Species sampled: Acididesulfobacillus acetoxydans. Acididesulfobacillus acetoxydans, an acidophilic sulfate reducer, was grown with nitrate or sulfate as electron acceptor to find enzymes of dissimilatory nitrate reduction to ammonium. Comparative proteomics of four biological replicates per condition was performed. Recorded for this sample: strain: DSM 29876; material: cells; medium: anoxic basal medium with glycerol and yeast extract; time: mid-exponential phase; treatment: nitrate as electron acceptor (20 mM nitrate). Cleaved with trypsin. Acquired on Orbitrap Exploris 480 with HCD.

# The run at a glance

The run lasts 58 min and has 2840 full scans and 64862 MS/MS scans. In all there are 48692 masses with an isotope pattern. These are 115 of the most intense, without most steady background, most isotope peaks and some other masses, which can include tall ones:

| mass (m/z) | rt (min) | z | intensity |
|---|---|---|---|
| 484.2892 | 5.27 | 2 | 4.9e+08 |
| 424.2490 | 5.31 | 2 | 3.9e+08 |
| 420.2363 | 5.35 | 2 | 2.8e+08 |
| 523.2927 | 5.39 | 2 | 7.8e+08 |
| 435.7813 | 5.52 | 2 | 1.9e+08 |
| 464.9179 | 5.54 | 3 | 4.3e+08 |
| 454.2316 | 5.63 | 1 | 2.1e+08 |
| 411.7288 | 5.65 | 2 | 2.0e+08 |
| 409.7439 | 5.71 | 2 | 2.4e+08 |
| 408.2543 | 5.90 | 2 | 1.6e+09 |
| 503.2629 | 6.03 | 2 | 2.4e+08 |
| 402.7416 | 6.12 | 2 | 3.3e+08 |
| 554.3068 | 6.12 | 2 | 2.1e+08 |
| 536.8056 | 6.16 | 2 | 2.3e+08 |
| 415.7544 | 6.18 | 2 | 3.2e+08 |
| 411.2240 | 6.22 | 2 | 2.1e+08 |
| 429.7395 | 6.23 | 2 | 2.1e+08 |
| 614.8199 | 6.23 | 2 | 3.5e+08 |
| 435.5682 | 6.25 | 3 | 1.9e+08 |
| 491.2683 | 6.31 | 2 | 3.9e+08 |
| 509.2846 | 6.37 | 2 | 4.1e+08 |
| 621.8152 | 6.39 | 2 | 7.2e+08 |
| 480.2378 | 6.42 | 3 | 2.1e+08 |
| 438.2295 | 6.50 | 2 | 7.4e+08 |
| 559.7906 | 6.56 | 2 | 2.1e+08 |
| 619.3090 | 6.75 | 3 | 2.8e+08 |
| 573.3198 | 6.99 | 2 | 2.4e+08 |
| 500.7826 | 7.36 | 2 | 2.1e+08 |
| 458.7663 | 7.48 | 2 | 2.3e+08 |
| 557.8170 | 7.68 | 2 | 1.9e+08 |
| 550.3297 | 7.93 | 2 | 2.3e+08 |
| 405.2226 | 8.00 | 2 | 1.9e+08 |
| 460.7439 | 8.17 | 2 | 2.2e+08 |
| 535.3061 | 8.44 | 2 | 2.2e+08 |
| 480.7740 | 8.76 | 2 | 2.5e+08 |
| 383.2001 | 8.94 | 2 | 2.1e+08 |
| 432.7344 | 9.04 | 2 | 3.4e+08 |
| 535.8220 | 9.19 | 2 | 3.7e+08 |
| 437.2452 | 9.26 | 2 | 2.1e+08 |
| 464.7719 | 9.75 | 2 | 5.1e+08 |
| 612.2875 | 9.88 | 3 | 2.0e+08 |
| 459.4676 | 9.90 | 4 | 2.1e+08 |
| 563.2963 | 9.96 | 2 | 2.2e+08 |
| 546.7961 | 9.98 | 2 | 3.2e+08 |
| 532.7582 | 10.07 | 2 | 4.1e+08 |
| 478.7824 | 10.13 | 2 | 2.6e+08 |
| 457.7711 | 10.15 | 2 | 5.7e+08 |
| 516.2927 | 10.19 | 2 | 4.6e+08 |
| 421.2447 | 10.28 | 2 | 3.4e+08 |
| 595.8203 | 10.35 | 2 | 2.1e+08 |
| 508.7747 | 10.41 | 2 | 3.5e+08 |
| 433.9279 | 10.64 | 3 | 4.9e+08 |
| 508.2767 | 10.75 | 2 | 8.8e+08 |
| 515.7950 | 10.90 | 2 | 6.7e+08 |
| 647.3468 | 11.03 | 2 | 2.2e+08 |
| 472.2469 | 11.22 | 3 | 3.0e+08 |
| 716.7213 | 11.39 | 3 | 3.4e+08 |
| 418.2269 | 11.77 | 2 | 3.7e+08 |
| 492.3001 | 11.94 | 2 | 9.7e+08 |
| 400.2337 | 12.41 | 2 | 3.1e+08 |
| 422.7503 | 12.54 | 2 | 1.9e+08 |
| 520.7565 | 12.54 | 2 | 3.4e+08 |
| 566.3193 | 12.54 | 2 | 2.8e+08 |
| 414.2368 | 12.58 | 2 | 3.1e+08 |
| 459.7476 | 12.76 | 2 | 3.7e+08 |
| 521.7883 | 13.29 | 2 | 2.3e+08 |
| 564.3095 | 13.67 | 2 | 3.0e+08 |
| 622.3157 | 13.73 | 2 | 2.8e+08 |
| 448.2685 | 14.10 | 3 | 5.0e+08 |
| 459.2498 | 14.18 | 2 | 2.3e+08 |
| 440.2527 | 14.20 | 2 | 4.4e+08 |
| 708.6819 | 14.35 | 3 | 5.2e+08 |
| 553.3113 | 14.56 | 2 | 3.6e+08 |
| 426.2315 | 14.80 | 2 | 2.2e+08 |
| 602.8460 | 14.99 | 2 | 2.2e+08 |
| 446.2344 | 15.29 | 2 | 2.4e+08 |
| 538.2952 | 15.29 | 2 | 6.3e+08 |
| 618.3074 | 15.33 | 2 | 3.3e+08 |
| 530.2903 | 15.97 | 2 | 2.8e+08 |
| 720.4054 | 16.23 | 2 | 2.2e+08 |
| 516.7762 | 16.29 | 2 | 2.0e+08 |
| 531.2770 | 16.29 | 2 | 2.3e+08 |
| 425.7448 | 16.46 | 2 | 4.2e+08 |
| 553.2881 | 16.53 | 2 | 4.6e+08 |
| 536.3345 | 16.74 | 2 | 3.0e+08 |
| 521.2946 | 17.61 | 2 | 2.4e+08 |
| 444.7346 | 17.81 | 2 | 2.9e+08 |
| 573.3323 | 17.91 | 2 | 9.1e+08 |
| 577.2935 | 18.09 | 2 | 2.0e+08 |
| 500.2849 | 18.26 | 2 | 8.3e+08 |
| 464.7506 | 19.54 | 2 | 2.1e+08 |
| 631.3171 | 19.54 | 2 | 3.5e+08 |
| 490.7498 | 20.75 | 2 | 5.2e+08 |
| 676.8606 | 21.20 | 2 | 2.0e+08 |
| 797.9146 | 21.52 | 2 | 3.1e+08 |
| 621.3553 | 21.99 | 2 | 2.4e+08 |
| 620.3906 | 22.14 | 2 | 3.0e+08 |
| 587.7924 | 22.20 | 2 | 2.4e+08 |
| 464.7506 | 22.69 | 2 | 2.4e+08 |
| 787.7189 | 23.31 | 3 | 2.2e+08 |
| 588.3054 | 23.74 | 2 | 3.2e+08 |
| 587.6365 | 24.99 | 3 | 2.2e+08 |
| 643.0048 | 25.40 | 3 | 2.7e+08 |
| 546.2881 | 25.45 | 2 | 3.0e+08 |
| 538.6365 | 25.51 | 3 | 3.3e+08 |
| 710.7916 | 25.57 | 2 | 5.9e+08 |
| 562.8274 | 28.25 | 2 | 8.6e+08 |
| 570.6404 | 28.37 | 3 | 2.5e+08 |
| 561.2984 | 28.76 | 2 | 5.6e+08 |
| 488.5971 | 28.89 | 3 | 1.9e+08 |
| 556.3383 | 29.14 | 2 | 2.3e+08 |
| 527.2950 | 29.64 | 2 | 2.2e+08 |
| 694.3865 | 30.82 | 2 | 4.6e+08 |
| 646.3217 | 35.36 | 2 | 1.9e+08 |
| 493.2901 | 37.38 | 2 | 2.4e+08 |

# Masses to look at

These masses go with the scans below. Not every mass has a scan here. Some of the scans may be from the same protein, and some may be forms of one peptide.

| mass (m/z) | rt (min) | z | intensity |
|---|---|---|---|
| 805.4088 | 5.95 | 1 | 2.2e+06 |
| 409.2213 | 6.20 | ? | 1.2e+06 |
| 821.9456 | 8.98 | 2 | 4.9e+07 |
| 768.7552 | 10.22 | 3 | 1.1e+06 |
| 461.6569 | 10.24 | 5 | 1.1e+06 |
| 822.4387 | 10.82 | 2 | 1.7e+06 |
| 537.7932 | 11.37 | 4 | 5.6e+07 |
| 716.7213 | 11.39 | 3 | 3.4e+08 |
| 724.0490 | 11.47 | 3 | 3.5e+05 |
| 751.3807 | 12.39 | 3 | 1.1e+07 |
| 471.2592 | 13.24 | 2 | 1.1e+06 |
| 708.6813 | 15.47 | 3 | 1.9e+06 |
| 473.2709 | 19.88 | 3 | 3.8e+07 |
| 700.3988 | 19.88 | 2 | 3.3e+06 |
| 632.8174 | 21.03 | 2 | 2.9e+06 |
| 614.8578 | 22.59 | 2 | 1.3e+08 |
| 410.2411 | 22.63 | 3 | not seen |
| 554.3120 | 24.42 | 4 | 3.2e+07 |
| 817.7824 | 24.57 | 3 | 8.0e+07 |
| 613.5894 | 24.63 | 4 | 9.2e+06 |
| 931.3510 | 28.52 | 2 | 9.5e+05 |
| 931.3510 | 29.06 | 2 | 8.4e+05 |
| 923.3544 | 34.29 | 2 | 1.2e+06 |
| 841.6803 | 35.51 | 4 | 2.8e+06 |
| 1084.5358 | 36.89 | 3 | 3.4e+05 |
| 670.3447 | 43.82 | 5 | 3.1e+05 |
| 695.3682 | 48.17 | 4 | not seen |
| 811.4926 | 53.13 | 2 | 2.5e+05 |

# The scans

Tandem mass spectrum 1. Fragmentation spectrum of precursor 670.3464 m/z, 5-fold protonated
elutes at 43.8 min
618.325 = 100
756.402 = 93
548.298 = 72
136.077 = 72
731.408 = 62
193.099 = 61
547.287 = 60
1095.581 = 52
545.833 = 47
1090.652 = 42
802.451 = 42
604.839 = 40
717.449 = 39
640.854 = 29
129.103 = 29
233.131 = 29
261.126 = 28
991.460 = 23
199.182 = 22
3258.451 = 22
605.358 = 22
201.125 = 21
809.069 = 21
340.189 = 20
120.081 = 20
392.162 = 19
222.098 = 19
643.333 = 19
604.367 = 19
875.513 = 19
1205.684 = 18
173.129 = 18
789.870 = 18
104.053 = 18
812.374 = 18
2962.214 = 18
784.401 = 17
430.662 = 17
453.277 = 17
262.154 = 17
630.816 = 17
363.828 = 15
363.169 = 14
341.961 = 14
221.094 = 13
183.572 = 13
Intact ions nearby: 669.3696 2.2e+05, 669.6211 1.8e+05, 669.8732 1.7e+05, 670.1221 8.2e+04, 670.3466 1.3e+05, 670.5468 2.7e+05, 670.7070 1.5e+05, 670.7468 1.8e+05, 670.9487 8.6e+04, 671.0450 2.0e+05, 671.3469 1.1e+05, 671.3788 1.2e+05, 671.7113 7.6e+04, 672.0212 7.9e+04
Match: GYISPYMITDTDKMEAVLNDPYILITDKK
Estimated probability: 60%
Competing matches: nothing close
Protein: Chaperonin GroEL (groEL, A0A8S0XW11), if the peptide is right
Peak identities: imm. M (104.053) | y1-H2O (129.103) | imm. Y (136.077) | a2 (193.099) | b2 (221.094) | y9++ (545.833) | y5 (604.367) | y6 (717.449) | b7 (812.374) | y9 (1090.652) | y19-NH3++ (1095.581) | y10 (1205.684)
Probably co-isolated: TRDNVGLPIELALAAVDSR (3+), giving y2 (262.154) | y5 (547.287) | y6 (618.325) | y7 (731.408) | b7 (756.402) | y8 (802.451)

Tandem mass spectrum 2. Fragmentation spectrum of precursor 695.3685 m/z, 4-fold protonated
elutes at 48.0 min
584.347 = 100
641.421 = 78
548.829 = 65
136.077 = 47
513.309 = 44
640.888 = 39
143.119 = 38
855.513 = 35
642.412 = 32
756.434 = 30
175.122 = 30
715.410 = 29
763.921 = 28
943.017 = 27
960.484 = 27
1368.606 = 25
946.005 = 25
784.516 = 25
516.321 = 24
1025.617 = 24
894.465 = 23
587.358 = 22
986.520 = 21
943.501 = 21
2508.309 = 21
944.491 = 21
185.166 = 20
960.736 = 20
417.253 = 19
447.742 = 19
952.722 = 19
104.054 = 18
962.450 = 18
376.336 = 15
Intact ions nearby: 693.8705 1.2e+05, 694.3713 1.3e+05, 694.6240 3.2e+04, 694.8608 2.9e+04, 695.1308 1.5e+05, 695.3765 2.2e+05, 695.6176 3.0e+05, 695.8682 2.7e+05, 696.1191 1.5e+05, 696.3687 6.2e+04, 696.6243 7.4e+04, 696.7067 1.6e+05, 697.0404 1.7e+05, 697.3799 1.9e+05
Match: GIGFNAVTEAYEDMIAAGIVDPAKVAR
Estimated probability: 90%
Competing matches: nothing close
Protein: Chaperonin GroEL (groEL, A0A8S0XW11)
Peak identities: imm. M (104.054) | imm. Y (136.077) | a2 (143.119) | y1 (175.122) | y10++ (513.309) | y11++ (548.829) | y12++ (584.347) | y13++ (640.888) | y6 (641.421) | y7 (756.434) | y15++ (763.921) | y8 (855.513) | b10 (960.484) | y10 (1025.617)

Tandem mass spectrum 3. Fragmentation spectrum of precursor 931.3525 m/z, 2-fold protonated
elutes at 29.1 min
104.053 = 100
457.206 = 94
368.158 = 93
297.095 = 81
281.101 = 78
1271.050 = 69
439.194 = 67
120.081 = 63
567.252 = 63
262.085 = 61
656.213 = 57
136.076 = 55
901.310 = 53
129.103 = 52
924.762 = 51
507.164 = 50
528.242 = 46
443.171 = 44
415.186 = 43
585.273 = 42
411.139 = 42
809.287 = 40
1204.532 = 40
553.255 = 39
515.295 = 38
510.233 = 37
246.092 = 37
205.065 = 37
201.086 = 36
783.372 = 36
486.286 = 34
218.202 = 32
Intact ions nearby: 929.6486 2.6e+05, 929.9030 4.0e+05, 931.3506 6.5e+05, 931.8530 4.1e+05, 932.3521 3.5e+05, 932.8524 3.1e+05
Match: EAAGGAAGMGGMGGMGGMGGM[Oxidation]M
Estimated probability: 55%
Competing matches: EAAGGAAGMGGMGGMGGMGGMM[Oxidation] - 30%
Protein: Chaperonin GroEL (groEL, A0A8S0XW11)
Peak identities for the leading candidate: imm. M (104.053) | b2 (201.086) | internal GM[Oxidation] (205.065) | internal GMG (246.092) | internal GGM[Oxidation] (262.085) | y2 (297.095) | b5-H2O (368.158) | y4 (411.139) | b6-H2O (439.194) | b6 (457.206) | b7-H2O (510.233) | b7 (528.242) | b8-H2O (567.252) | b8 (585.273) | y7 (656.213) | y10 (901.310)

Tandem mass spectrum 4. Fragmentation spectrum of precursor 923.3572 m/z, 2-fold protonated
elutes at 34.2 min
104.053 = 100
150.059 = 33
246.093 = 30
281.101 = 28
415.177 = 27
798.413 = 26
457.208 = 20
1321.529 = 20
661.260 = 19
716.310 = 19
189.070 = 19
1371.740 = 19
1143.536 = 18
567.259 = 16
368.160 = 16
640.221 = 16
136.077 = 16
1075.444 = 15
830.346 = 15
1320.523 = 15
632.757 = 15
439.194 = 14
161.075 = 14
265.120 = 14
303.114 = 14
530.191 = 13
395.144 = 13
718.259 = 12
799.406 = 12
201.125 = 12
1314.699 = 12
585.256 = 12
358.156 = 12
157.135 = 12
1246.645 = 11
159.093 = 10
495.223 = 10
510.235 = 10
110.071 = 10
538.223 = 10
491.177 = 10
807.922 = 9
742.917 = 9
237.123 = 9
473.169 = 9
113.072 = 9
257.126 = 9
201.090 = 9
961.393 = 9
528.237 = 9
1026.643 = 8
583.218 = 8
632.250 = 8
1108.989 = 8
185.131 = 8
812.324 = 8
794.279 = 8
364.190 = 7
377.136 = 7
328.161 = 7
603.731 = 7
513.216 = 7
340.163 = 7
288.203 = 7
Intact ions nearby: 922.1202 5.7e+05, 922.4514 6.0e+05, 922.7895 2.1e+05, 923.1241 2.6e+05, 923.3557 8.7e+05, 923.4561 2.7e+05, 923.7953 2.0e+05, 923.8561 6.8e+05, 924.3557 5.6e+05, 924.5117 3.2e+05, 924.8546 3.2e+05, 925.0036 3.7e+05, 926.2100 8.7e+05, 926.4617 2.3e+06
Match: EAAGGAAGMGGMGGMGGMGGMM
Estimated probability: 99%
Competing matches: nothing close
Protein: Chaperonin GroEL (groEL, A0A8S0XW11)
Peak identities: imm. M (104.053) | y1 (150.059) | internal GM-CO (161.075) | internal GM (189.070) | b2 (201.090) | internal GMG (246.093) | internal AAGG (257.126) | y2 (281.101) | internal GMGG (303.114) | b5-H2O (368.160) | y4-H2O (377.136) | y4 (395.144) | b6-H2O (439.194) | b6 (457.208) | b7-H2O (510.235) | b7 (528.237) | b8-H2O (567.259) | y6 (583.218) | b8 (585.256) | y7 (640.221) | b9 (716.310) | b11-H2O (812.324) | b11 (830.346) | b12 (961.393) | b14 (1075.444) | b17 (1320.523) | b17 iso1 (1321.529)

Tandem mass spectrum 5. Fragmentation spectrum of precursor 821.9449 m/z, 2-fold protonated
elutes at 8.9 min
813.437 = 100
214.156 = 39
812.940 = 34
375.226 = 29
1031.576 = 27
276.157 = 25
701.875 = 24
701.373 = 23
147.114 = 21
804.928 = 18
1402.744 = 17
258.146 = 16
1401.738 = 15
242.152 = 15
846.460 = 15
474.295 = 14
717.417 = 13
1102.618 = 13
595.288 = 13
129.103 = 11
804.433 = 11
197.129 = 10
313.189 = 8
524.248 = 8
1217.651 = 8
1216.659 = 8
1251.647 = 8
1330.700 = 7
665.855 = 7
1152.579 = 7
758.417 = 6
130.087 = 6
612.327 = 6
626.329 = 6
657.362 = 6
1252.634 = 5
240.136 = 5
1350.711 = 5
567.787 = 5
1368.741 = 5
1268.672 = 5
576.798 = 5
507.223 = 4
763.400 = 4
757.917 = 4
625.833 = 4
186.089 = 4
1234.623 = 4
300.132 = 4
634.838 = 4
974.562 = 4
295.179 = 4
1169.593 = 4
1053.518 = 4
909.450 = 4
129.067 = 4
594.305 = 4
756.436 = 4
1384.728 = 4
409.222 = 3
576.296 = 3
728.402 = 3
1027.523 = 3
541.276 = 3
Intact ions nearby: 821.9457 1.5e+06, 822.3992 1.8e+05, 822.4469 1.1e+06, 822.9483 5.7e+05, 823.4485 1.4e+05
Match: QIANNAGKEGSVVVEK
Estimated probability: 99%
Competing matches: nothing close
Protein: Chaperonin GroEL (groEL, A0A8S0XW11)
Peak identities: internal AG (129.067) | y1-H2O (129.103) | y1-NH3 (130.087) | y1 (147.114) | internal AN (186.089) | a2 (214.156) | b2 (242.152) | y2-H2O (258.146) | y2 (276.157) | b3-H2O (295.179) | internal ANN (300.132) | b3 (313.189) | y3 (375.226) | b4-H2O (409.222) | y4 (474.295) | b5-NH3 (524.248) | b5 (541.276) | b12-H2O++ (576.296) | b12-H2O++ iso1 (576.798) | b6-H2O (594.305) | b6-NH3 (595.288) | b13-H2O++ (625.833) | b13-NH3++ (626.329) | b13++ (634.838) | y13++ (665.855) | y14++ (701.373) | y14++ iso1 (701.875) | y7 (717.417) | y15++ (757.917) | y15++ iso1 (758.417) | precursor-H2O++ (812.940) | precursor-NH3++ (813.437) | y8 (846.460) | b9-NH3 (909.450) | y9 (974.562) | y10 (1031.576) | y11 (1102.618) | b12-NH3 (1152.579) | b12 (1169.593) | y12 (1216.659) | b13-NH3 (1251.647) | b13 (1268.672) | y13 (1330.700) | b14-NH3 (1350.711) | y14 (1401.738) | y14 iso1 (1402.744)

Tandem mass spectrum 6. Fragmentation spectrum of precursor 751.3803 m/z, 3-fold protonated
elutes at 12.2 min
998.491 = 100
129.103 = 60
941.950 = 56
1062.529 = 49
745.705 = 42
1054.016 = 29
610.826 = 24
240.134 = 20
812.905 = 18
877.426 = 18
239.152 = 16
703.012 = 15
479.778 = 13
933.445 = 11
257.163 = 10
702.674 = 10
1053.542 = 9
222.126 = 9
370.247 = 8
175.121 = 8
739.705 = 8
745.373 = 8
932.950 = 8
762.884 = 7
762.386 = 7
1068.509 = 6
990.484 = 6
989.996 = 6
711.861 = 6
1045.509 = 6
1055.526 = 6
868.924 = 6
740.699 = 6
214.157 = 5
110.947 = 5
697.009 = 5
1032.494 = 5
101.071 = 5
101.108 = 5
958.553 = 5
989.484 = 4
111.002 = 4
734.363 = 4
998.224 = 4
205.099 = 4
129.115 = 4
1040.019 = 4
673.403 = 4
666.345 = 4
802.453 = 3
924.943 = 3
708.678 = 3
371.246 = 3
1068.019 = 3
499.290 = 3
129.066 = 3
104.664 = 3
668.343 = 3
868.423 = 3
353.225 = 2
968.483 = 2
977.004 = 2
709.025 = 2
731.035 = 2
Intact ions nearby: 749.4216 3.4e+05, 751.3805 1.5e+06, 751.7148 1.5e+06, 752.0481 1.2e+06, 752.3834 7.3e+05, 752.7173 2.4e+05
Match: KQIEETTSDFDREKLQER
Estimated probability: 99%
Competing matches: nothing close
Protein: Chaperonin GroEL (groEL, A0A8S0XW11)
Peak identities: imm. Q (101.071) | a1 (101.108) | imm. R (129.115) | y1 (175.121) | b2-H2O (239.152) | b2-NH3 (240.134) | b2 (257.163) | b3-NH3 (353.225) | b3 (370.247) | y7++ (479.778) | b4 (499.290) | y9++ (610.826) | y10++ (668.343) | y5 (673.403) | y11++ (711.861) | precursor-H2O+++ (745.373) | precursor-NH3+++ (745.705) | y12++ (762.386) | y12++ iso1 (762.884) | y6 (802.453) | y13++ (812.905) | y14-H2O++ (868.423) | y14-NH3++ (868.924) | y14++ (877.426) | y15-H2O++ (932.950) | y15-NH3++ (933.445) | y15++ (941.950) | y7 (958.553) | y16-H2O++ (989.484) | y16++ (998.491) | b9 (1032.494) | y17-NH3++ (1054.016) | y17++ (1062.529)

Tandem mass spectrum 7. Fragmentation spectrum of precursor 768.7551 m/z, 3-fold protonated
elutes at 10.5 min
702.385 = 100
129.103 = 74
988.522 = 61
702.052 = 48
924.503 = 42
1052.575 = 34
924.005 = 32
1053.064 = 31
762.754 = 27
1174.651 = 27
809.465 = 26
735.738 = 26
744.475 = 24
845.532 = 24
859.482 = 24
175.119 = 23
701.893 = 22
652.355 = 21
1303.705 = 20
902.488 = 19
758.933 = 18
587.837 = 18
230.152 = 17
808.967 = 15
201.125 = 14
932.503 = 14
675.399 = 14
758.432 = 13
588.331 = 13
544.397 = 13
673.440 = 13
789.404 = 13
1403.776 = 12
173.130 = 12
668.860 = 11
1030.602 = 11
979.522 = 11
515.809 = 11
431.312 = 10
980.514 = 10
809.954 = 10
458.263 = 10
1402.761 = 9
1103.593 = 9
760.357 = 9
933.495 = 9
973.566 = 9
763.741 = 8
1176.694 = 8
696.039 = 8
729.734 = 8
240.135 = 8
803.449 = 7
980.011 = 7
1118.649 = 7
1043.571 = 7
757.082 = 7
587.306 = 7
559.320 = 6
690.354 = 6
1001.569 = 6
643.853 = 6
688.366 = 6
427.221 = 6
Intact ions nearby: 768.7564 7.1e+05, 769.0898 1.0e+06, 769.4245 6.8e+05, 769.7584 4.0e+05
Match: VTKEETTIVEGSGQTAEIKKR
Estimated probability: 99%
Competing matches: nothing close
Protein: Chaperonin GroEL (groEL, A0A8S0XW11)
Peak identities: a2 (173.130) | y1 (175.119) | b2 (201.125) | internal TK (230.152) | y3 (431.312) | b4 (458.263) | y9++ (515.809) | y4 (544.397) | y10++ (559.320) | b5 (587.306) | y11++ (587.837) | y12-NH3++ (643.853) | y12++ (652.355) | y5 (673.440) | b6 (688.366) | y13++ (701.893) | y19+++ (702.052) | y19+++ iso1 (702.385) | y20+++ (735.738) | y6 (744.475) | y14++ (758.432) | y14++ iso1 (758.933) | precursor-H2O+++ (762.754) | b7 (789.404) | y15++ (808.967) | y15++ iso1 (809.465) | y7 (845.532) | y16++ (859.482) | b8 (902.488) | y17++ (924.005) | y17++ iso1 (924.503) | a9 (973.566) | y18-H2O++ (979.522) | y18-NH3++ (980.011) | y18-NH3++ iso1 (980.514) | y18++ (988.522) | b9 (1001.569) | y9 (1030.602) | y19-H2O++ (1043.571) | y19++ (1052.575) | y11 (1174.651) | y12 (1303.705) | y13 (1402.761) | y13 iso1 (1403.776)

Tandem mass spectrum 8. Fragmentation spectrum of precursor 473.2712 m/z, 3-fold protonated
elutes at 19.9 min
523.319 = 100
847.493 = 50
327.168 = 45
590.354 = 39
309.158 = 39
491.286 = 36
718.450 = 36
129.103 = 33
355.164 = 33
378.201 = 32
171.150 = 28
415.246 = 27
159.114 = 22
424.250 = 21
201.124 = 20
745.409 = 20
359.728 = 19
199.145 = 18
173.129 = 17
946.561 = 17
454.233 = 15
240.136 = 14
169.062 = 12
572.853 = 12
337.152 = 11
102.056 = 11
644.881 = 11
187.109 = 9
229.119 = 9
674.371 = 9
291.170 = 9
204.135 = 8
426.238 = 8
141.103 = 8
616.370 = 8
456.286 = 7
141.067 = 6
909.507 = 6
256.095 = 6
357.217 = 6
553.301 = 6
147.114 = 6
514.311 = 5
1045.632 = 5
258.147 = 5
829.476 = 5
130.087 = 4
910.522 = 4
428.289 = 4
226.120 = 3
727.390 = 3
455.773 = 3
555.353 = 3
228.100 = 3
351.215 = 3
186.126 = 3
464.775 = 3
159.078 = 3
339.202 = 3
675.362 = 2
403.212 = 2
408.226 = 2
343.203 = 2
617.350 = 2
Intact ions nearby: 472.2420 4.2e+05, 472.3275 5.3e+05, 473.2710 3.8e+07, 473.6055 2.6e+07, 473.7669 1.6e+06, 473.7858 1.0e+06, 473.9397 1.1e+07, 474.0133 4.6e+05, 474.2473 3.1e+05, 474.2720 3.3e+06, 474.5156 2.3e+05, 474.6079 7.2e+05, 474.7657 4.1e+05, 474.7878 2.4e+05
Match: EGSVVVEKVLSSGK
Estimated probability: 99%
Competing matches: nothing close
Protein: Chaperonin GroEL (groEL, A0A8S0XW11)
Peak identities: a1 (102.056) | y1-H2O (129.103) | y1-NH3 (130.087) | y1 (147.114) | a2 (159.078) | b2-H2O (169.062) | internal VV-CO (171.150) | y2-H2O (186.126) | y2-NH3 (187.109) | internal VV (199.145) | y2 (204.135) | internal VE (229.119) | internal EK-H2O (240.136) | b3-H2O (256.095) | internal EK (258.147) | y3 (291.170) | internal VEK-H2O (339.202) | y7-NH3++ (351.215) | b4-H2O (355.164) | internal VEK (357.217) | y7++ (359.728) | y4 (378.201) | y8-H2O++ (415.246) | y8++ (424.250) | internal KVLS (428.289) | b5-H2O (454.233) | internal VVEK (456.286) | y9-H2O++ (464.775) | y5 (491.286) | y10-H2O++ (514.311) | y10++ (523.319) | b6-H2O (553.301) | y11++ (572.853) | y6 (590.354) | y12++ (616.370) | y13++ (644.881) | y7 (718.450) | y8-H2O (829.476) | y8 (847.493) | b9-H2O (909.507) | y9 (946.561) | y10 (1045.632)
Probably co-isolated: SLAGTIMPR (2+), giving b2 (201.124) | y3 (403.212) | y5 (617.350) | y6 (674.371) | y7 (745.409)

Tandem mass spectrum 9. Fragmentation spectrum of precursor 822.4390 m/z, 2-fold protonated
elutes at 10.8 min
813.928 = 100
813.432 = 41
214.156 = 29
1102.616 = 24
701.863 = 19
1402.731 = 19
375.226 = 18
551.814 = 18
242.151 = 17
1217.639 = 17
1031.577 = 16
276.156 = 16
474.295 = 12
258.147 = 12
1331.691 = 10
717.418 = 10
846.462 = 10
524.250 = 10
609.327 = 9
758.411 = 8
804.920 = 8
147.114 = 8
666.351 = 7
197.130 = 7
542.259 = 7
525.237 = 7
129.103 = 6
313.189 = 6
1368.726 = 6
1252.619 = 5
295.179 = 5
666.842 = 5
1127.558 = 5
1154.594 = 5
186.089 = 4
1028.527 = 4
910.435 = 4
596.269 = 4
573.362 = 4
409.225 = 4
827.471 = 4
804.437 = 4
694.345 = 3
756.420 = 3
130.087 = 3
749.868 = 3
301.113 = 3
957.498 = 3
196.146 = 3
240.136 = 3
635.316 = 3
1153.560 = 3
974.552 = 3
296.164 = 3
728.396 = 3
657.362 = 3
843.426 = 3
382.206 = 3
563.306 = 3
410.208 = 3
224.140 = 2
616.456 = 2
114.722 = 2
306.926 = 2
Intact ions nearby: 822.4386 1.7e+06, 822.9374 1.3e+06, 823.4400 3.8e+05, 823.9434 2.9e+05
Relative to scan 5, this peptide measures about 0.99 Da heavier. The peaks in common include scan 5's y2, y3, y4, y7, y8, y9, y10 and y11. Moved by the same mass, divided by the ion's charge: scan 5's b5 to 542.259, y12 to 1217.639, y13 to 1331.691, y13++ to 666.351, y14 to 1402.731.
Match: QIANN[Deamidated]AGKEGSVVVEK
Estimated probability: 99%
Competing matches: nothing close
Protein: Chaperonin GroEL (groEL, A0A8S0XW11)
Peak identities: y1-H2O (129.103) | y1-NH3 (130.087) | y1 (147.114) | internal AN (186.089) | a2 (214.156) | b2-H2O (224.140) | b2 (242.151) | y2-H2O (258.147) | y2 (276.156) | b3-H2O (295.179) | b3-NH3 (296.164) | b3 (313.189) | y3 (375.226) | b4-H2O (409.225) | b4-NH3 (410.208) | y4 (474.295) | b5-H2O (524.250) | b5-NH3 (525.237) | b5 (542.259) | y11++ (551.814) | y5 (573.362) | b6-NH3 (596.269) | y12++ (609.327) | y13++ (666.351) | y14++ (701.863) | y7 (717.418) | y15++ (758.411) | precursor-H2O++ (813.432) | precursor-NH3++ (813.928) | y8 (846.462) | b9-NH3 (910.435) | y9 (974.552) | y10 (1031.577) | y11 (1102.616) | b12-NH3 (1153.560) | y12 (1217.639) | b13-NH3 (1252.619) | y13 (1331.691) | b14 (1368.726) | y14 (1402.731)

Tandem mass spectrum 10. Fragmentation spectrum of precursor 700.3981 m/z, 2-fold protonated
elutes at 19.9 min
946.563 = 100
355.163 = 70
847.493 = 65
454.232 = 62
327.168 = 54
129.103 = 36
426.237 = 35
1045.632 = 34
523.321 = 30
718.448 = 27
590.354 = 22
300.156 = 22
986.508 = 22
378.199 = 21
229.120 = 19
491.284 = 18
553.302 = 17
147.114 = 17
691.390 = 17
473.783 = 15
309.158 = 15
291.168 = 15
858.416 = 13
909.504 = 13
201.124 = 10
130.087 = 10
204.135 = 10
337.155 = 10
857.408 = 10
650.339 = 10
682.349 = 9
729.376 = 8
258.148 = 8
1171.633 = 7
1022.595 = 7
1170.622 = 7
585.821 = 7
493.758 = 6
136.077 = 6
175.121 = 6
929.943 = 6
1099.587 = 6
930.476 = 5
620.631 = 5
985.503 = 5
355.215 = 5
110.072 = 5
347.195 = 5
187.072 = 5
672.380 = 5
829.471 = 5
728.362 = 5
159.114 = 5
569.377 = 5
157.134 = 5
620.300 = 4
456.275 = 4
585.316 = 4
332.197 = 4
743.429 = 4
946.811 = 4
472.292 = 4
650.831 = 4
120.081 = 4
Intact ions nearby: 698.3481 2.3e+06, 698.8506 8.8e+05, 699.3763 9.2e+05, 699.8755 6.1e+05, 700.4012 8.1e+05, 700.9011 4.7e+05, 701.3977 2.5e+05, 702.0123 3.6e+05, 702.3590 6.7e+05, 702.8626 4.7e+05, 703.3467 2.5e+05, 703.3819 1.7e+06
Compared with scan 8, this peptide measures about 18.01 Da lighter. Recurring here: scan 8's y4, y5, y6, y7, y8, y9, y10 and y10++.
Match: EGS[Dehydrated]VVVEKVLSSGK
Estimated probability: 80%
Competing matches: E[Dehydrated]GSVVVEKVLSSGK - 10%
Protein: Chaperonin GroEL (groEL, A0A8S0XW11)
Peak identities for the leading candidate: y1-H2O (129.103) | y1-NH3 (130.087) | y1 (147.114) | b2 (187.072) | internal LS (201.124) | y2 (204.135) | internal VE (229.120) | internal EK (258.148) | y3 (291.168) | a4 (327.168) | b4-H2O (337.155) | b4 (355.163) | y4 (378.199) | a5 (426.237) | b5 (454.232) | y9++ (473.783) | y5 (491.284) | y10++ (523.321) | b6 (553.302) | y6 (590.354) | b7 (682.349) | precursor-H2O++ (691.390) | y7 (718.448) | y8 (847.493) | b9 (909.504) | y9 (946.563) | b10 (1022.595) | y10 (1045.632)

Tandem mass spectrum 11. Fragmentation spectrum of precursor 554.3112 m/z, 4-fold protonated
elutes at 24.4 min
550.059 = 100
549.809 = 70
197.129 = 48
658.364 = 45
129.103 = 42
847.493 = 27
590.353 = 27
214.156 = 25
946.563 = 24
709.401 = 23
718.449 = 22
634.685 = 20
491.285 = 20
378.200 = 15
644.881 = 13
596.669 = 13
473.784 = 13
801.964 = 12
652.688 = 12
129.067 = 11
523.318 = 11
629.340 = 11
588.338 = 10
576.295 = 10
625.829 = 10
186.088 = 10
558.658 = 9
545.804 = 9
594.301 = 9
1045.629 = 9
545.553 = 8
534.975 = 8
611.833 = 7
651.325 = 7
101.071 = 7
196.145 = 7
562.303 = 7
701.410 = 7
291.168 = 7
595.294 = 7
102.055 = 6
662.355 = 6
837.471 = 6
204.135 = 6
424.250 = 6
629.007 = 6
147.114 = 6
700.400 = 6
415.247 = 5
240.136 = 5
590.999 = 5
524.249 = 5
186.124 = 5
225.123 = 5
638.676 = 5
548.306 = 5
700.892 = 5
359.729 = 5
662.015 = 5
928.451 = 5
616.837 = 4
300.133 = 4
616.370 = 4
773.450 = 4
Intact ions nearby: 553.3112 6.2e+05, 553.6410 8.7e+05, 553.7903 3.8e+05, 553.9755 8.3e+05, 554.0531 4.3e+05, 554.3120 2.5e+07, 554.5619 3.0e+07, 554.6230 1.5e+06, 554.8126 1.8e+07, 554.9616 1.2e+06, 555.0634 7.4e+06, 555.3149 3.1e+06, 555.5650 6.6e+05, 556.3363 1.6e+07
Compared with scan 5, the neutral mass is about 571.34 Da heavier. Shared peaks include scan 5's y1. Shifted by that mass: that scan's y2 to 847.493 (y8 here), y3 to 946.563 (y9 here), y4 to 1045.629 (y10 here).
Match: QIANNAGKEGSVVVEKVLSSGK
Estimated probability: 99%
Competing matches: nothing close
Protein: Chaperonin GroEL (groEL, A0A8S0XW11)
Peak identities: a1 (101.071) | imm. E (102.055) | internal AG (129.067) | y1-H2O (129.103) | y1 (147.114) | internal AN (186.088) | y2-H2O (186.124) | y2 (204.135) | a2 (214.156) | b2-NH3 (225.123) | y3 (291.168) | internal ANN (300.133) | y7++ (359.729) | y4 (378.200) | y8-H2O++ (415.247) | y8++ (424.250) | y9++ (473.784) | y5 (491.285) | y10++ (523.318) | b5-NH3 (524.249) | y16+++ (534.975) | precursor-H2O++++ (549.809) | precursor-NH3++++ (550.059) | y17+++ (558.658) | b12-H2O++ (576.295) | y6 (590.353) | b6-H2O (594.301) | y18+++ (596.669) | y12++ (616.370) | b13-H2O++ (625.829) | y19+++ (634.685) | y13++ (644.881) | b7-H2O (651.325) | y20+++ (658.364) | y14-H2O++ (700.400) | y14-NH3++ (700.892) | y14++ (709.401) | y7 (718.449) | y15++ (773.450) | y16++ (801.964) | y8 (847.493) | y9 (946.563) | y10 (1045.629)

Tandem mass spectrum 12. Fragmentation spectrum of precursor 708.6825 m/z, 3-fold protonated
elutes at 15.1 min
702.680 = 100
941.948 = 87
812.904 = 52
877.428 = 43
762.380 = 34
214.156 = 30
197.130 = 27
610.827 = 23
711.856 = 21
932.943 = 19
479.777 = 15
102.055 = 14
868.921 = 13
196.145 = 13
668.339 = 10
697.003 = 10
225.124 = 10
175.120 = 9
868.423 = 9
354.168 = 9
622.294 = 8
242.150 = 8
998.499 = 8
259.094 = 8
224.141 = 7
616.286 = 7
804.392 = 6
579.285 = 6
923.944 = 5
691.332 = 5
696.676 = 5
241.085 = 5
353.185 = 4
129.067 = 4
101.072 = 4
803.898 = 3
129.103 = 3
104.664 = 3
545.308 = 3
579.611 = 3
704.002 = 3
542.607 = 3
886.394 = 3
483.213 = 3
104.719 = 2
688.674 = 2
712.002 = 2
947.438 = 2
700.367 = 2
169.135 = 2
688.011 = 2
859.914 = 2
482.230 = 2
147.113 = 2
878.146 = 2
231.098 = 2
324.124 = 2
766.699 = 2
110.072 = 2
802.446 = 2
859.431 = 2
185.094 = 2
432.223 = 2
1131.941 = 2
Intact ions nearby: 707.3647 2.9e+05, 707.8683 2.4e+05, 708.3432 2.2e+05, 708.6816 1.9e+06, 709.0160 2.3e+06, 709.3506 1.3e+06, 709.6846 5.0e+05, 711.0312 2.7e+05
Compared with scan 6, the neutral mass is about 128.09 Da lighter. Shared peaks include that scan's y9++, y10++, y11++, y12++, y13++, y14++, y15++ and y16++. Shifted by that mass: that scan's b3 to 242.150 (b2 here), y5 to 545.308 (y4 here).
Match: QIEETTSDFDREKLQER
Estimated probability: 99%
Competing matches: nothing close
Protein: Chaperonin GroEL (groEL, A0A8S0XW11)
Peak identities: a1 (101.072) | imm. E (102.055) | y1 (175.120) | a2 (214.156) | b2-H2O (224.141) | b2-NH3 (225.124) | internal ET (231.098) | internal EE-H2O (241.085) | b2 (242.150) | internal EE (259.094) | b3-H2O (353.185) | b3-NH3 (354.168) | y3 (432.223) | y7++ (479.777) | b4-H2O (482.230) | b4-NH3 (483.213) | y4 (545.308) | y9++ (610.827) | y10++ (668.339) | precursor-H2O+++ (702.680) | y11++ (711.856) | y12++ (762.380) | y6 (802.446) | y13-H2O++ (803.898) | y13-NH3++ (804.392) | y13++ (812.904) | y14-H2O++ (868.423) | y14-NH3++ (868.921) | y14++ (877.428) | y15-H2O++ (932.943) | y15++ (941.948) | y16++ (998.499)

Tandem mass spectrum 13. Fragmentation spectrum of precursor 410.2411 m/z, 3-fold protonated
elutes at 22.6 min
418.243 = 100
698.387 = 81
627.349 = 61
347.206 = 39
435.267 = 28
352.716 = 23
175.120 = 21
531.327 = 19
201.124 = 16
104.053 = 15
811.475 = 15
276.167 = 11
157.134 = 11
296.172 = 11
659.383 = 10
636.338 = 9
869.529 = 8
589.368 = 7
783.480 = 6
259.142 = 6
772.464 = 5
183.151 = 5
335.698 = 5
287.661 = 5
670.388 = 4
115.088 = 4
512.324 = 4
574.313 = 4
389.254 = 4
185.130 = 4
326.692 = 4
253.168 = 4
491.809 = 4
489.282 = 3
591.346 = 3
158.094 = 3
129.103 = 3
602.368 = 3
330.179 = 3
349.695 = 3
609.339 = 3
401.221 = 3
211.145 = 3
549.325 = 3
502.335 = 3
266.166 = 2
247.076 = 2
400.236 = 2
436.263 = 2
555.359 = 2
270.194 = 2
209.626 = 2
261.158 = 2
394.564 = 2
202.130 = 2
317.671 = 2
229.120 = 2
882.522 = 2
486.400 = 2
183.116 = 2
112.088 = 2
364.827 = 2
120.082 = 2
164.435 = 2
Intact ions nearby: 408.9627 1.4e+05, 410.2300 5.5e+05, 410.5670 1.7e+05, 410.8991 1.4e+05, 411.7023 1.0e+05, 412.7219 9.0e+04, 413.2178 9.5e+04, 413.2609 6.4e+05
Match: LRIEDALAATR
Estimated probability: 99%
Competing matches: nothing close
Protein: Chaperonin GroEL (groEL, A0A8S0XW11)
Peak identities: imm. R-NH3 (112.088) | internal AL-CO (157.134) | y1-NH3 (158.094) | y1 (175.120) | internal AL (185.130) | y4++ (209.626) | b2-NH3 (253.168) | y2-NH3 (259.142) | y5++ (266.166) | b2 (270.194) | y2 (276.167) | y3-NH3 (330.179) | y3 (347.206) | b6++ (349.695) | y4-H2O (400.236) | y4-NH3 (401.221) | y4 (418.243) | b4 (512.324) | y5 (531.327) | y6 (602.368) | b5-H2O (609.339) | b5 (627.349) | a6 (670.388) | b6 (698.387) | a7 (783.480) | b7 (811.475)

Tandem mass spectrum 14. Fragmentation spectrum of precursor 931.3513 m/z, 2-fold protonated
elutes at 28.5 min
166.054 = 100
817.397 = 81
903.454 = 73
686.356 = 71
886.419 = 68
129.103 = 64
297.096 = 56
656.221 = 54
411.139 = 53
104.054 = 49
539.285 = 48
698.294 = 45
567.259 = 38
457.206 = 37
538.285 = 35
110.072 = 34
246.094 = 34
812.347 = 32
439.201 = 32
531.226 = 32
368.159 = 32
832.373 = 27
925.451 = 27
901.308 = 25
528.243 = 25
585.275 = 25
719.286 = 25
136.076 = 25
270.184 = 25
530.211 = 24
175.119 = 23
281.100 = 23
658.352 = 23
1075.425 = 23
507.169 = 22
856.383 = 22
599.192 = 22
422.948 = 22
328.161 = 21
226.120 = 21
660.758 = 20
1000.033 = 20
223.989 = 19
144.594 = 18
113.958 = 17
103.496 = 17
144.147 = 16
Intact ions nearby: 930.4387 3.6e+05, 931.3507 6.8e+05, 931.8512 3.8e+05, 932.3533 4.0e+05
Relative to scan 4, this peptide measures about 15.99 Da heavier. Shared peaks include that scan's b6, b7 and b14. Shifted by that mass: that scan's y2 to 297.096, y4 to 411.139, y7 to 656.221.
Match: EAAGGAAGMGGMGGMGGMGGMM[Oxidation]
Estimated probability: 85%
Competing matches: nothing close
Protein: Chaperonin GroEL (groEL, A0A8S0XW11)
Peak identities: imm. M (104.054) | y1 (166.054) | y2 (297.096) | b5-H2O (368.159) | y4 (411.139) | b6-H2O (439.201) | b6 (457.206) | b7 (528.243) | b8-H2O (567.259) | y7 (656.221) | b9-H2O (698.294) | b11-H2O (812.347) | y10 (901.308) | b14 (1075.425)

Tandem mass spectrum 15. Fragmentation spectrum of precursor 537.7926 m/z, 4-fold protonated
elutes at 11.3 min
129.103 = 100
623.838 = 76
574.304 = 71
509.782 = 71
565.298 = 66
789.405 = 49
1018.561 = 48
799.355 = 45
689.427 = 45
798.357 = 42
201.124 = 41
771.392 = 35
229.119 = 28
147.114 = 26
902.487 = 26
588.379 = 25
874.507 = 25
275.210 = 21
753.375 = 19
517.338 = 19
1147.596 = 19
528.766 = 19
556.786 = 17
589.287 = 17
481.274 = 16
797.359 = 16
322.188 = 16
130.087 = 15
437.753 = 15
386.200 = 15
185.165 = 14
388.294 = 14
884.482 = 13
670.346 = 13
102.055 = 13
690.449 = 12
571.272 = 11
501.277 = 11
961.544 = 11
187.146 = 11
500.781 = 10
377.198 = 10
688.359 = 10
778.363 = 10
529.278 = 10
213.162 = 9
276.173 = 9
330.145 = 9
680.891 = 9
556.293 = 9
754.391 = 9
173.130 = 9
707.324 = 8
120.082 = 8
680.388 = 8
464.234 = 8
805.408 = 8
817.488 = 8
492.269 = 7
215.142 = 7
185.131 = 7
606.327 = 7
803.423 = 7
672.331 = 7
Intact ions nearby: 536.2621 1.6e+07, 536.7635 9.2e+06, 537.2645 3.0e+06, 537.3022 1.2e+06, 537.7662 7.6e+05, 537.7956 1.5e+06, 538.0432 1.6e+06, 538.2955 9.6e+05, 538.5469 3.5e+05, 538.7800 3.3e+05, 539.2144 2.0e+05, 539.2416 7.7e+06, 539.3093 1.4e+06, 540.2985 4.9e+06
Relative to scan 7, this peptide measures about 156.10 Da lighter. Recurring here: scan 7's b2, b6, b7 and b8. Shifted by that mass: scan 7's y3 to 275.210 (y2 here), y4 to 388.294 (y3 here), y5 to 517.338 (y4 here), y6 to 588.379 (y5 here), y7 to 689.427 (y6 here).
Match: VTKEETTIVEGSGQTAEIKK
Estimated probability: 99%
Competing matches: nothing close
Protein: Chaperonin GroEL (groEL, A0A8S0XW11)
Peak identities: imm. E (102.055) | y1-H2O (129.103) | y1-NH3 (130.087) | y1 (147.114) | a2 (173.130) | internal IV-CO (185.165) | internal TI-CO (187.146) | b2 (201.124) | internal IV (213.162) | internal TI (215.142) | internal VE (229.119) | y2 (275.210) | internal GSGQ (330.145) | b7-H2O++ (386.200) | y3 (388.294) | y8++ (437.753) | y9++ (481.274) | y10-H2O++ (500.781) | b9++ (501.277) | y10++ (509.782) | y4 (517.338) | y11-H2O++ (565.298) | y11++ (574.304) | y5 (588.379) | y12++ (623.838) | b6-H2O (670.346) | y13++ (680.388) | y13++ iso1 (680.891) | b6 (688.359) | y6 (689.427) | b7-H2O (771.392) | b7 (789.405) | y7 (817.488) | y8 (874.507) | b8-H2O (884.482) | b8 (902.487) | y9 (961.544) | y10 (1018.561) | y11 (1147.596)

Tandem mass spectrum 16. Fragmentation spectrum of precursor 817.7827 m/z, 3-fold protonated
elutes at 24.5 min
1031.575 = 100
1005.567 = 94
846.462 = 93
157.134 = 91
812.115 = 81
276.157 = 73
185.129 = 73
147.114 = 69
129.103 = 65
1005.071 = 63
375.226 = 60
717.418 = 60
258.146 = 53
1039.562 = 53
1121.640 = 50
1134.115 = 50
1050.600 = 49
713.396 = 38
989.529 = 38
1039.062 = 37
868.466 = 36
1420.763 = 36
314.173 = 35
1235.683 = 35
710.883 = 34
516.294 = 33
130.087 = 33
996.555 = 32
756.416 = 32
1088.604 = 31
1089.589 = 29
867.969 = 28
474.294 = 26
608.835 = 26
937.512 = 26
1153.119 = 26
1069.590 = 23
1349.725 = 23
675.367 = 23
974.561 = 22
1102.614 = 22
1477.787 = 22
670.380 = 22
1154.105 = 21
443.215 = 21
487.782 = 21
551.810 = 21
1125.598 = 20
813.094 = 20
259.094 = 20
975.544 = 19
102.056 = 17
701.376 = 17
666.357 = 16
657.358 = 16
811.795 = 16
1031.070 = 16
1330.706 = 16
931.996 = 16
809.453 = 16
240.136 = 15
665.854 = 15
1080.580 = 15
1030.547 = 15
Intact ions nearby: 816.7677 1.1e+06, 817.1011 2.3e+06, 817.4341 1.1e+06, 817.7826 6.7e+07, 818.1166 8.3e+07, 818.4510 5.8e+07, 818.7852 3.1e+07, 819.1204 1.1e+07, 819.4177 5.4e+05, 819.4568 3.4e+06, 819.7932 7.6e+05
Against scan 5, this peptide measures about 808.45 Da heavier. Shared peaks include that scan's y7, y8, y9, y10, y11, y13, y13++ and y14++. Shifted by that mass, divided by the ion's charge: scan 5's b2 to 1050.600 (b9 here), b3 to 1121.640 (b10 here), b5 to 1349.725 (b12 here), b13++ to 1039.062 (b20++ here).
Match: ALEEPLRQIANNAGKEGSVVVEK
Estimated probability: 99%
Competing matches: nothing close
Protein: Chaperonin GroEL (groEL, A0A8S0XW11)
Peak identities: imm. E (102.056) | y1-H2O (129.103) | y1-NH3 (130.087) | y1 (147.114) | a2 (157.134) | b2 (185.129) | y2-H2O (258.146) | internal EE (259.094) | y2 (276.157) | b3 (314.173) | y3 (375.226) | b4 (443.215) | y4 (474.294) | y9++ (487.782) | y10++ (516.294) | y11++ (551.810) | y12++ (608.835) | y13++ (665.854) | b12-H2O++ (666.357) | b12++ (675.367) | y14++ (701.376) | b13++ (710.883) | y20+++ (713.396) | y7 (717.418) | b7 (809.453) | precursor-NH3+++ (812.115) | y8 (846.462) | b16++ (867.969) | b16++ iso1 (868.466) | b8 (937.512) | y9 (974.561) | b19++ (989.529) | y19-NH3++ (996.555) | y19++ (1005.071) | y19++ iso1 (1005.567) | b20-NH3++ (1030.547) | y10 (1031.575) | b20++ (1039.062) | b20++ iso1 (1039.562) | b9 (1050.600) | y20++ (1069.590) | b21++ (1088.604) | y11 (1102.614) | b10 (1121.640) | y21-NH3++ (1125.598) | y21++ (1134.115) | b22++ (1153.119) | b11 (1235.683) | y13 (1330.706) | b12 (1349.725) | b13 (1420.763) | b14 (1477.787)

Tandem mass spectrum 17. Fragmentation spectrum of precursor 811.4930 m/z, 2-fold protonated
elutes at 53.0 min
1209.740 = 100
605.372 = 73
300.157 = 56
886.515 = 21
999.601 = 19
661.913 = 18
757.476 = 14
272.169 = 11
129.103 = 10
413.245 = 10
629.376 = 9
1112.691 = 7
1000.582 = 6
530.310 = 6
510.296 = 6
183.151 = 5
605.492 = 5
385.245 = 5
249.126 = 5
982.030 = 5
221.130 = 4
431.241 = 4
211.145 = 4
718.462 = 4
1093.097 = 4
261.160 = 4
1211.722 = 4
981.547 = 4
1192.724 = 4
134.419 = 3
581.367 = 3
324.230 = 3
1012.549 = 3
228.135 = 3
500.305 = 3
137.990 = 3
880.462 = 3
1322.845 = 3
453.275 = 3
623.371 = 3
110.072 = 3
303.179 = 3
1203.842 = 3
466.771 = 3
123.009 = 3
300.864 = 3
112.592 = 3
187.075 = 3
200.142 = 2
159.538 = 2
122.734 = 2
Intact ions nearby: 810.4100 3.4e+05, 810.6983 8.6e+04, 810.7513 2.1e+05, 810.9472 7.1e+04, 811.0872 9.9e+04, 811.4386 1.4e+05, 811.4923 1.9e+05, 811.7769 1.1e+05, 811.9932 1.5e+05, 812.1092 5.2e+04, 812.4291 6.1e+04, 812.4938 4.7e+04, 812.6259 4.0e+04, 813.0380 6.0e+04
Match: ADILPILEKVVQAGR
Estimated probability: 99%
Competing matches: nothing close
Protein: Chaperonin GroEL (groEL, A0A8S0XW11)
Peak identities: internal LP-CO (183.151) | b2 (187.075) | internal VQ-CO (200.142) | internal LP (211.145) | internal VQ (228.135) | b3 (300.157) | y3 (303.179) | internal ILP (324.230) | a4 (385.245) | b4 (413.245) | y4 (431.241) | internal PILE (453.275) | y9++ (500.305) | b5 (510.296) | y5 (530.310) | internal PILEK (581.367) | y11++ (605.372) | b6 (623.371) | y6 (629.376) | y12++ (661.913) | y13++ (718.462) | y7 (757.476) | y8 (886.515) | y9 (999.601) | y10 (1112.691) | y11-NH3 (1192.724) | y11 (1209.740) | y12 (1322.845)

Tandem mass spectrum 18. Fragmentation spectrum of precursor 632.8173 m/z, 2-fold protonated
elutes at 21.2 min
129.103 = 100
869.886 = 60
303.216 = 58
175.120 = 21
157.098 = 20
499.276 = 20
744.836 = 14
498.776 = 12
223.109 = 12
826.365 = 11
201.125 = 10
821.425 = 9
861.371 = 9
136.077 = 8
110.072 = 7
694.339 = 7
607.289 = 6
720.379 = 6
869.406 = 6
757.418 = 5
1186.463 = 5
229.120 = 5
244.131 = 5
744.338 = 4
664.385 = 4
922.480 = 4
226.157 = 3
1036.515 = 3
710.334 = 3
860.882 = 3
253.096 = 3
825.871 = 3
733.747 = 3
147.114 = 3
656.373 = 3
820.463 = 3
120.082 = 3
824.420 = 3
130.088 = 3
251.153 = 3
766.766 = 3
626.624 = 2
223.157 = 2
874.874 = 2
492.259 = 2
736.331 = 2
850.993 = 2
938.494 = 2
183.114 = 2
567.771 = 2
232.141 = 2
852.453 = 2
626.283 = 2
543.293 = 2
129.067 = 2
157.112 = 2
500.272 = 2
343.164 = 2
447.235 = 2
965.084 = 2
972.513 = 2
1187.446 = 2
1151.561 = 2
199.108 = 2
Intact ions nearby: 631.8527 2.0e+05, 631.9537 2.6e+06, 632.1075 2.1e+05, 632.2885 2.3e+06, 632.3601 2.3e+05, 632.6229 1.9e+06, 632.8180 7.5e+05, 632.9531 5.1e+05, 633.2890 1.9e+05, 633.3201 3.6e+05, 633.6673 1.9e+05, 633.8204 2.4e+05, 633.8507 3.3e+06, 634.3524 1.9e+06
Match: LDNTTLDM[Oxidation]LGR
Estimated probability: 90%
Competing matches: nothing close
Protein: Chaperonin GroEL (groEL, A0A8S0XW11)
Peak identities: y1 (175.120) | a2 (201.125) | b2 (229.120) | y2 (232.141) | b3 (343.164) | y4 (492.259) | y5-CH4SO (543.293) | y10-NH3++ (567.771) | y5 (607.289) | y6-CH4SO (656.373) | y6 (720.379) | y7 (821.425) | y8 (922.480) | y9-CH4SO (972.513) | y9 (1036.515) | y10 (1151.561)

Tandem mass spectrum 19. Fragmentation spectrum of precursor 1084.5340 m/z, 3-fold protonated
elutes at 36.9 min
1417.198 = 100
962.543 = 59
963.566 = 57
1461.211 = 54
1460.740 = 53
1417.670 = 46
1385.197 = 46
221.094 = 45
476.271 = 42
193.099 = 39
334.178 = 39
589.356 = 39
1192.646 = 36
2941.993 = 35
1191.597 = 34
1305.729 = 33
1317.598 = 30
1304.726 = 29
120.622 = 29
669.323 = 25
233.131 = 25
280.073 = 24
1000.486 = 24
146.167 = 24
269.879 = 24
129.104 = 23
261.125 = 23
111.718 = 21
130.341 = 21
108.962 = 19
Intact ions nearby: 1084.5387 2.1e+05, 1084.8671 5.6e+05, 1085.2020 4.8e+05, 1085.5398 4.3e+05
Match: GYISPYM[Oxidation]ITDTDKM[Oxidation]EAVLNDPYILITDK
Estimated probability: 60%
Competing matches: nothing close
Protein: Chaperonin GroEL (groEL, A0A8S0XW11), if the peptide is right
Peak identities: y1-H2O (129.104) | a2 (193.099) | b2 (221.094) | b3 (334.178) | y4 (476.271) | y5 (589.356) | y8 (962.543) | y11 (1304.726) | y11 iso1 (1305.729)

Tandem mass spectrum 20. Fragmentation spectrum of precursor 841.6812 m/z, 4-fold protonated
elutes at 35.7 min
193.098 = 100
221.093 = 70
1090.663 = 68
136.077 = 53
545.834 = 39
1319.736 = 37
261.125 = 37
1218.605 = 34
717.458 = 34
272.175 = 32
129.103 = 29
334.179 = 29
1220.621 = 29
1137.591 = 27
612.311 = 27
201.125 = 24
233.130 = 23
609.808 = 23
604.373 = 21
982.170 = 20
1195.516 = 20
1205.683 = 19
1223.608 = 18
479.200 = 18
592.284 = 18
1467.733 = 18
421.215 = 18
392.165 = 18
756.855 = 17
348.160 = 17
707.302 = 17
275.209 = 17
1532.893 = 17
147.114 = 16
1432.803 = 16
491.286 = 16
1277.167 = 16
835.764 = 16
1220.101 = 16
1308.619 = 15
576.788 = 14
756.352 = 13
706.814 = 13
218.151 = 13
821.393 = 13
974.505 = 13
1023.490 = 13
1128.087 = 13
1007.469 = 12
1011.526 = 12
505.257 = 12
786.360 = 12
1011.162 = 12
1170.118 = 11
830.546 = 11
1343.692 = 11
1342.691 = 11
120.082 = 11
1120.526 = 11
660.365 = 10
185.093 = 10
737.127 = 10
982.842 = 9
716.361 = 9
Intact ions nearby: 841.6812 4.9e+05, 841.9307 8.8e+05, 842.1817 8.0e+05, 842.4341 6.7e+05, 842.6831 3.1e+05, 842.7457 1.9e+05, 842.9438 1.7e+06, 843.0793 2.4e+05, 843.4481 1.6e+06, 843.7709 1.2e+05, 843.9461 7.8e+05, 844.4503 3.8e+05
Match: GYISPYM[Oxidation]ITDTDKMEAVLNDPYILITDKK
Estimated probability: 45%
Competing matches: GYISPYMITDTDKM[Oxidation]EAVLNDPYILITDKK - 45%
Protein: Chaperonin GroEL (groEL, A0A8S0XW11)
Peak identities for the leading candidate: y1-H2O (129.103) | imm. Y (136.077) | y1 (147.114) | internal SP (185.093) | a2 (193.098) | internal IS (201.125) | b2 (221.093) | internal PY-CO (233.130) | internal PY (261.125) | y2 (275.209) | b3 (334.179) | internal SPY (348.160) | b4 (421.215) | y4 (491.286) | y9++ (545.834) | y5 (604.373) | y11++ (660.365) | y6 (717.458) | y7 (830.546) | y9 (1090.663) | y10 (1205.683) | y11 (1319.736) | y12 (1432.803)

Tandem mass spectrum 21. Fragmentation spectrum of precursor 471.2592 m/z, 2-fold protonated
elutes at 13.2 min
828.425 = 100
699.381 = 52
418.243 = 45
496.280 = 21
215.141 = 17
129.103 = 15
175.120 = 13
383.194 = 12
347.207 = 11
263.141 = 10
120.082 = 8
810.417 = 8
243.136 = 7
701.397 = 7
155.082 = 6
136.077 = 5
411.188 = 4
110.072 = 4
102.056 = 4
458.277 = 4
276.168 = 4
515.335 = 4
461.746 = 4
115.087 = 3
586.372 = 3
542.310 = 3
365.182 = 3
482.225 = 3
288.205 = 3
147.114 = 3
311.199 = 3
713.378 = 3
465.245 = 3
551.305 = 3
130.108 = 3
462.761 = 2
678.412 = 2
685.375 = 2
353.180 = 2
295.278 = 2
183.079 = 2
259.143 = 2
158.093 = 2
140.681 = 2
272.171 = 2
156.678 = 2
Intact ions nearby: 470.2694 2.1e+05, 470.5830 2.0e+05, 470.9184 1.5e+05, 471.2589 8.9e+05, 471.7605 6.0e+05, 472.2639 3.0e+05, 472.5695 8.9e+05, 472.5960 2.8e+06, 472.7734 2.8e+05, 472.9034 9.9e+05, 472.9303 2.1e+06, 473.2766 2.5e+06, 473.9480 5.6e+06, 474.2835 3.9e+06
Against scan 13, this peptide measures about 287.20 Da lighter. Shared peaks include that scan's y1, y2, y3 and y4. Shifted by that mass: scan 13's b6 to 411.188 (b4 here).
Match: IED[Dehydrated]ALAATR
Estimated probability: 85%
Competing matches: nothing close
Protein: Chaperonin GroEL (groEL, A0A8S0XW11)
Peak identities: imm. E (102.056) | y1-NH3 (158.093) | y1 (175.120) | a2 (215.141) | b2 (243.136) | y2-NH3 (259.143) | y2 (276.168) | y3 (347.207) | a4 (383.194) | b4 (411.188) | y4 (418.243) | y7 (699.381) | y8-H2O (810.417) | y8 (828.425)

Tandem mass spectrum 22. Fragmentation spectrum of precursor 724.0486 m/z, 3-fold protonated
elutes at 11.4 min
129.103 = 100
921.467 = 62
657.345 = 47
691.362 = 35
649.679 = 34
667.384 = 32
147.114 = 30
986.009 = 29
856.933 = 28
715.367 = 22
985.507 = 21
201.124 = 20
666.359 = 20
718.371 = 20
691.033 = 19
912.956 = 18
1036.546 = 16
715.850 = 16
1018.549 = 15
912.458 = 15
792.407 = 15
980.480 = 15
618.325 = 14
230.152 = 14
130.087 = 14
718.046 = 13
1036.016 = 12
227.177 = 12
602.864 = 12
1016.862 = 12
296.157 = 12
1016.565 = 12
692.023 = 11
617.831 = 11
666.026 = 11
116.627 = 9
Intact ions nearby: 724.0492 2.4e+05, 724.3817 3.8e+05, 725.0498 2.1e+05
Match: VTKEETTIVEGSGQTAEIKK with a sodium ion in place of a proton (+21.982 Da); the site is not settled
Estimated probability: 40%
Competing matches: nothing close
Protein: Chaperonin GroEL (groEL, A0A8S0XW11), if the peptide is right
Peak identities: y1-H2O (129.103) | y1-NH3 (130.087) | y1 (147.114) | b2 (201.124) | y13++ (691.362) | precursor-H2O+++ (718.046) | precursor-NH3+++ (718.371) | y15++ (792.407) | y16++ (856.933) | y17-H2O++ (912.458) | y17-NH3++ (912.956) | y17++ (921.467) | y18++ (985.507) | y18++ iso1 (986.009) | y10 (1018.549) | y19++ (1036.016)

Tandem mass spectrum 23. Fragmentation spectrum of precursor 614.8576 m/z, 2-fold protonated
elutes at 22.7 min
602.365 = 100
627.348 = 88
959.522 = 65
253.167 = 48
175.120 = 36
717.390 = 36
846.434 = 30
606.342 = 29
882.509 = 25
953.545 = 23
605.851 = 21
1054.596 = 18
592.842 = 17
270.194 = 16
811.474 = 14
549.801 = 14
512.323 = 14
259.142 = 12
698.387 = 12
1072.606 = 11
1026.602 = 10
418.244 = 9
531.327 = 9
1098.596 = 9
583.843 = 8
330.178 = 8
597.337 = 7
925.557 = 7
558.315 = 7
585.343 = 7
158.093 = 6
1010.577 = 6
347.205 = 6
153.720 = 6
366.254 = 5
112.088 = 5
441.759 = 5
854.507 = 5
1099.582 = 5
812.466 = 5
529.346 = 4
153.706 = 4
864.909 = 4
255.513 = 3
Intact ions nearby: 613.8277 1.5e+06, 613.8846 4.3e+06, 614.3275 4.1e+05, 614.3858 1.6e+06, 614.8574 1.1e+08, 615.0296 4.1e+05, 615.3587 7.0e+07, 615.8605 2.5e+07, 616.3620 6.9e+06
Same neutral mass as scan 13, in a different charge state and at about the same time. The peaks in common include scan 13's b5, b6, b7, y1, y3, y4, y5 and y6.
Match: LRIEDALAATR
Estimated probability: 99%
Competing matches: nothing close
Protein: Chaperonin GroEL (groEL, A0A8S0XW11)
Peak identities: imm. R-NH3 (112.088) | y1-NH3 (158.093) | y1 (175.120) | b2-NH3 (253.167) | y2-NH3 (259.142) | b2 (270.194) | y3-NH3 (330.178) | y3 (347.205) | b3-NH3 (366.254) | y4 (418.244) | b8++ (441.759) | b4 (512.323) | y5 (531.327) | y10-NH3++ (549.801) | y10++ (558.315) | y6-NH3 (585.343) | y6 (602.365) | precursor-H2O++ (605.851) | precursor-NH3++ (606.342) | b5 (627.348) | b6 (698.387) | y7 (717.390) | b7 (811.474) | y8 (846.434) | b8 (882.509) | a9 (925.557) | b9 (953.545) | y9 (959.522) | a10 (1026.602) | b10 (1054.596) | y10-NH3 (1098.596)

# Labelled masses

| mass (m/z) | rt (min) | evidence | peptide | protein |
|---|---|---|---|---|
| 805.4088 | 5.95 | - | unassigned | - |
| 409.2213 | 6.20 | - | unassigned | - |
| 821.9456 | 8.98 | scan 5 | QIANNAGKEGSVVVEK | groEL |
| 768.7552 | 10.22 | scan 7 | VTKEETTIVEGSGQTAEIKKR | groEL |
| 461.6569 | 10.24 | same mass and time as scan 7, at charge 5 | VTKEETTIVEGSGQTAEIKKR | groEL |
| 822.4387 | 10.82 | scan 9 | QIANN[Deamidated]AGKEGSVVVEK | groEL |
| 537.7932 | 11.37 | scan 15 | VTKEETTIVEGSGQTAEIKK | groEL |
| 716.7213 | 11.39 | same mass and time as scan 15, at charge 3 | VTKEETTIVEGSGQTAEIKK | groEL |
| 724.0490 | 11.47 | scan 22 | VTKEETTIVEGSGQTAEIKK with a sodium ion in place of a proton (+21.982 Da); the site is not settled (only a guess) | groEL, if the peptide is right |
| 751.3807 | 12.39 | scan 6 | KQIEETTSDFDREKLQER | groEL |
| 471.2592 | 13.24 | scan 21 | IED[Dehydrated]ALAATR | groEL |
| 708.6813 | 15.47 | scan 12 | QIEETTSDFDREKLQER | groEL |
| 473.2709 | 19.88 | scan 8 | EGSVVVEKVLSSGK | groEL |
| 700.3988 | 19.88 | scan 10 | EGS[Dehydrated]VVVEKVLSSGK (site uncertain) | groEL |
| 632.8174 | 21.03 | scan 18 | LDNTTLDM[Oxidation]LGR | groEL |
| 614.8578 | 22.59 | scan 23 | LRIEDALAATR | groEL |
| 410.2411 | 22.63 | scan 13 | LRIEDALAATR | groEL |
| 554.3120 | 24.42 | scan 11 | QIANNAGKEGSVVVEKVLSSGK | groEL |
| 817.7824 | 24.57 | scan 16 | ALEEPLRQIANNAGKEGSVVVEK | groEL |
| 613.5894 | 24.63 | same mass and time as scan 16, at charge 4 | ALEEPLRQIANNAGKEGSVVVEK | groEL |
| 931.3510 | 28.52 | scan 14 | EAAGGAAGMGGMGGMGGMGGMM[Oxidation] | groEL |
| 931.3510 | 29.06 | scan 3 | EAAGGAAGMGGMGGMGGMGGM[Oxidation]M (site uncertain) | groEL |
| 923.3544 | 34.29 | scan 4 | EAAGGAAGMGGMGGMGGMGGMM | groEL |
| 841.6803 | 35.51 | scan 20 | GYISPYM[Oxidation]ITDTDKMEAVLNDPYILITDKK (site uncertain) | groEL |
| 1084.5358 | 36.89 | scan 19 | GYISPYM[Oxidation]ITDTDKM[Oxidation]EAVLNDPYILITDK (uncertain) | groEL, if the peptide is right |
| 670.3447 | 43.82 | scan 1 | GYISPYMITDTDKMEAVLNDPYILITDKK (uncertain) | groEL, if the peptide is right |
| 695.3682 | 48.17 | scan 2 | GIGFNAVTEAYEDMIAAGIVDPAKVAR | groEL |
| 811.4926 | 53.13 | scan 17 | ADILPILEKVVQAGR | groEL |

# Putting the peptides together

- Scans 2, 3, 4, 5, 6, 7, 8, 9, 10, 11, 12, 13, 14, 15, 16, 17, 18, 20, 21 and 23: 15 peptides of Chaperonin GroEL (groEL, A0A8S0XW11). These scans cover residues 196-224, 229-243, 307-317, 323-343, 349-366, 392-402, 443-498 and 525-546 of its 546 residues. Scans 1, 19 and 22 may belong here too.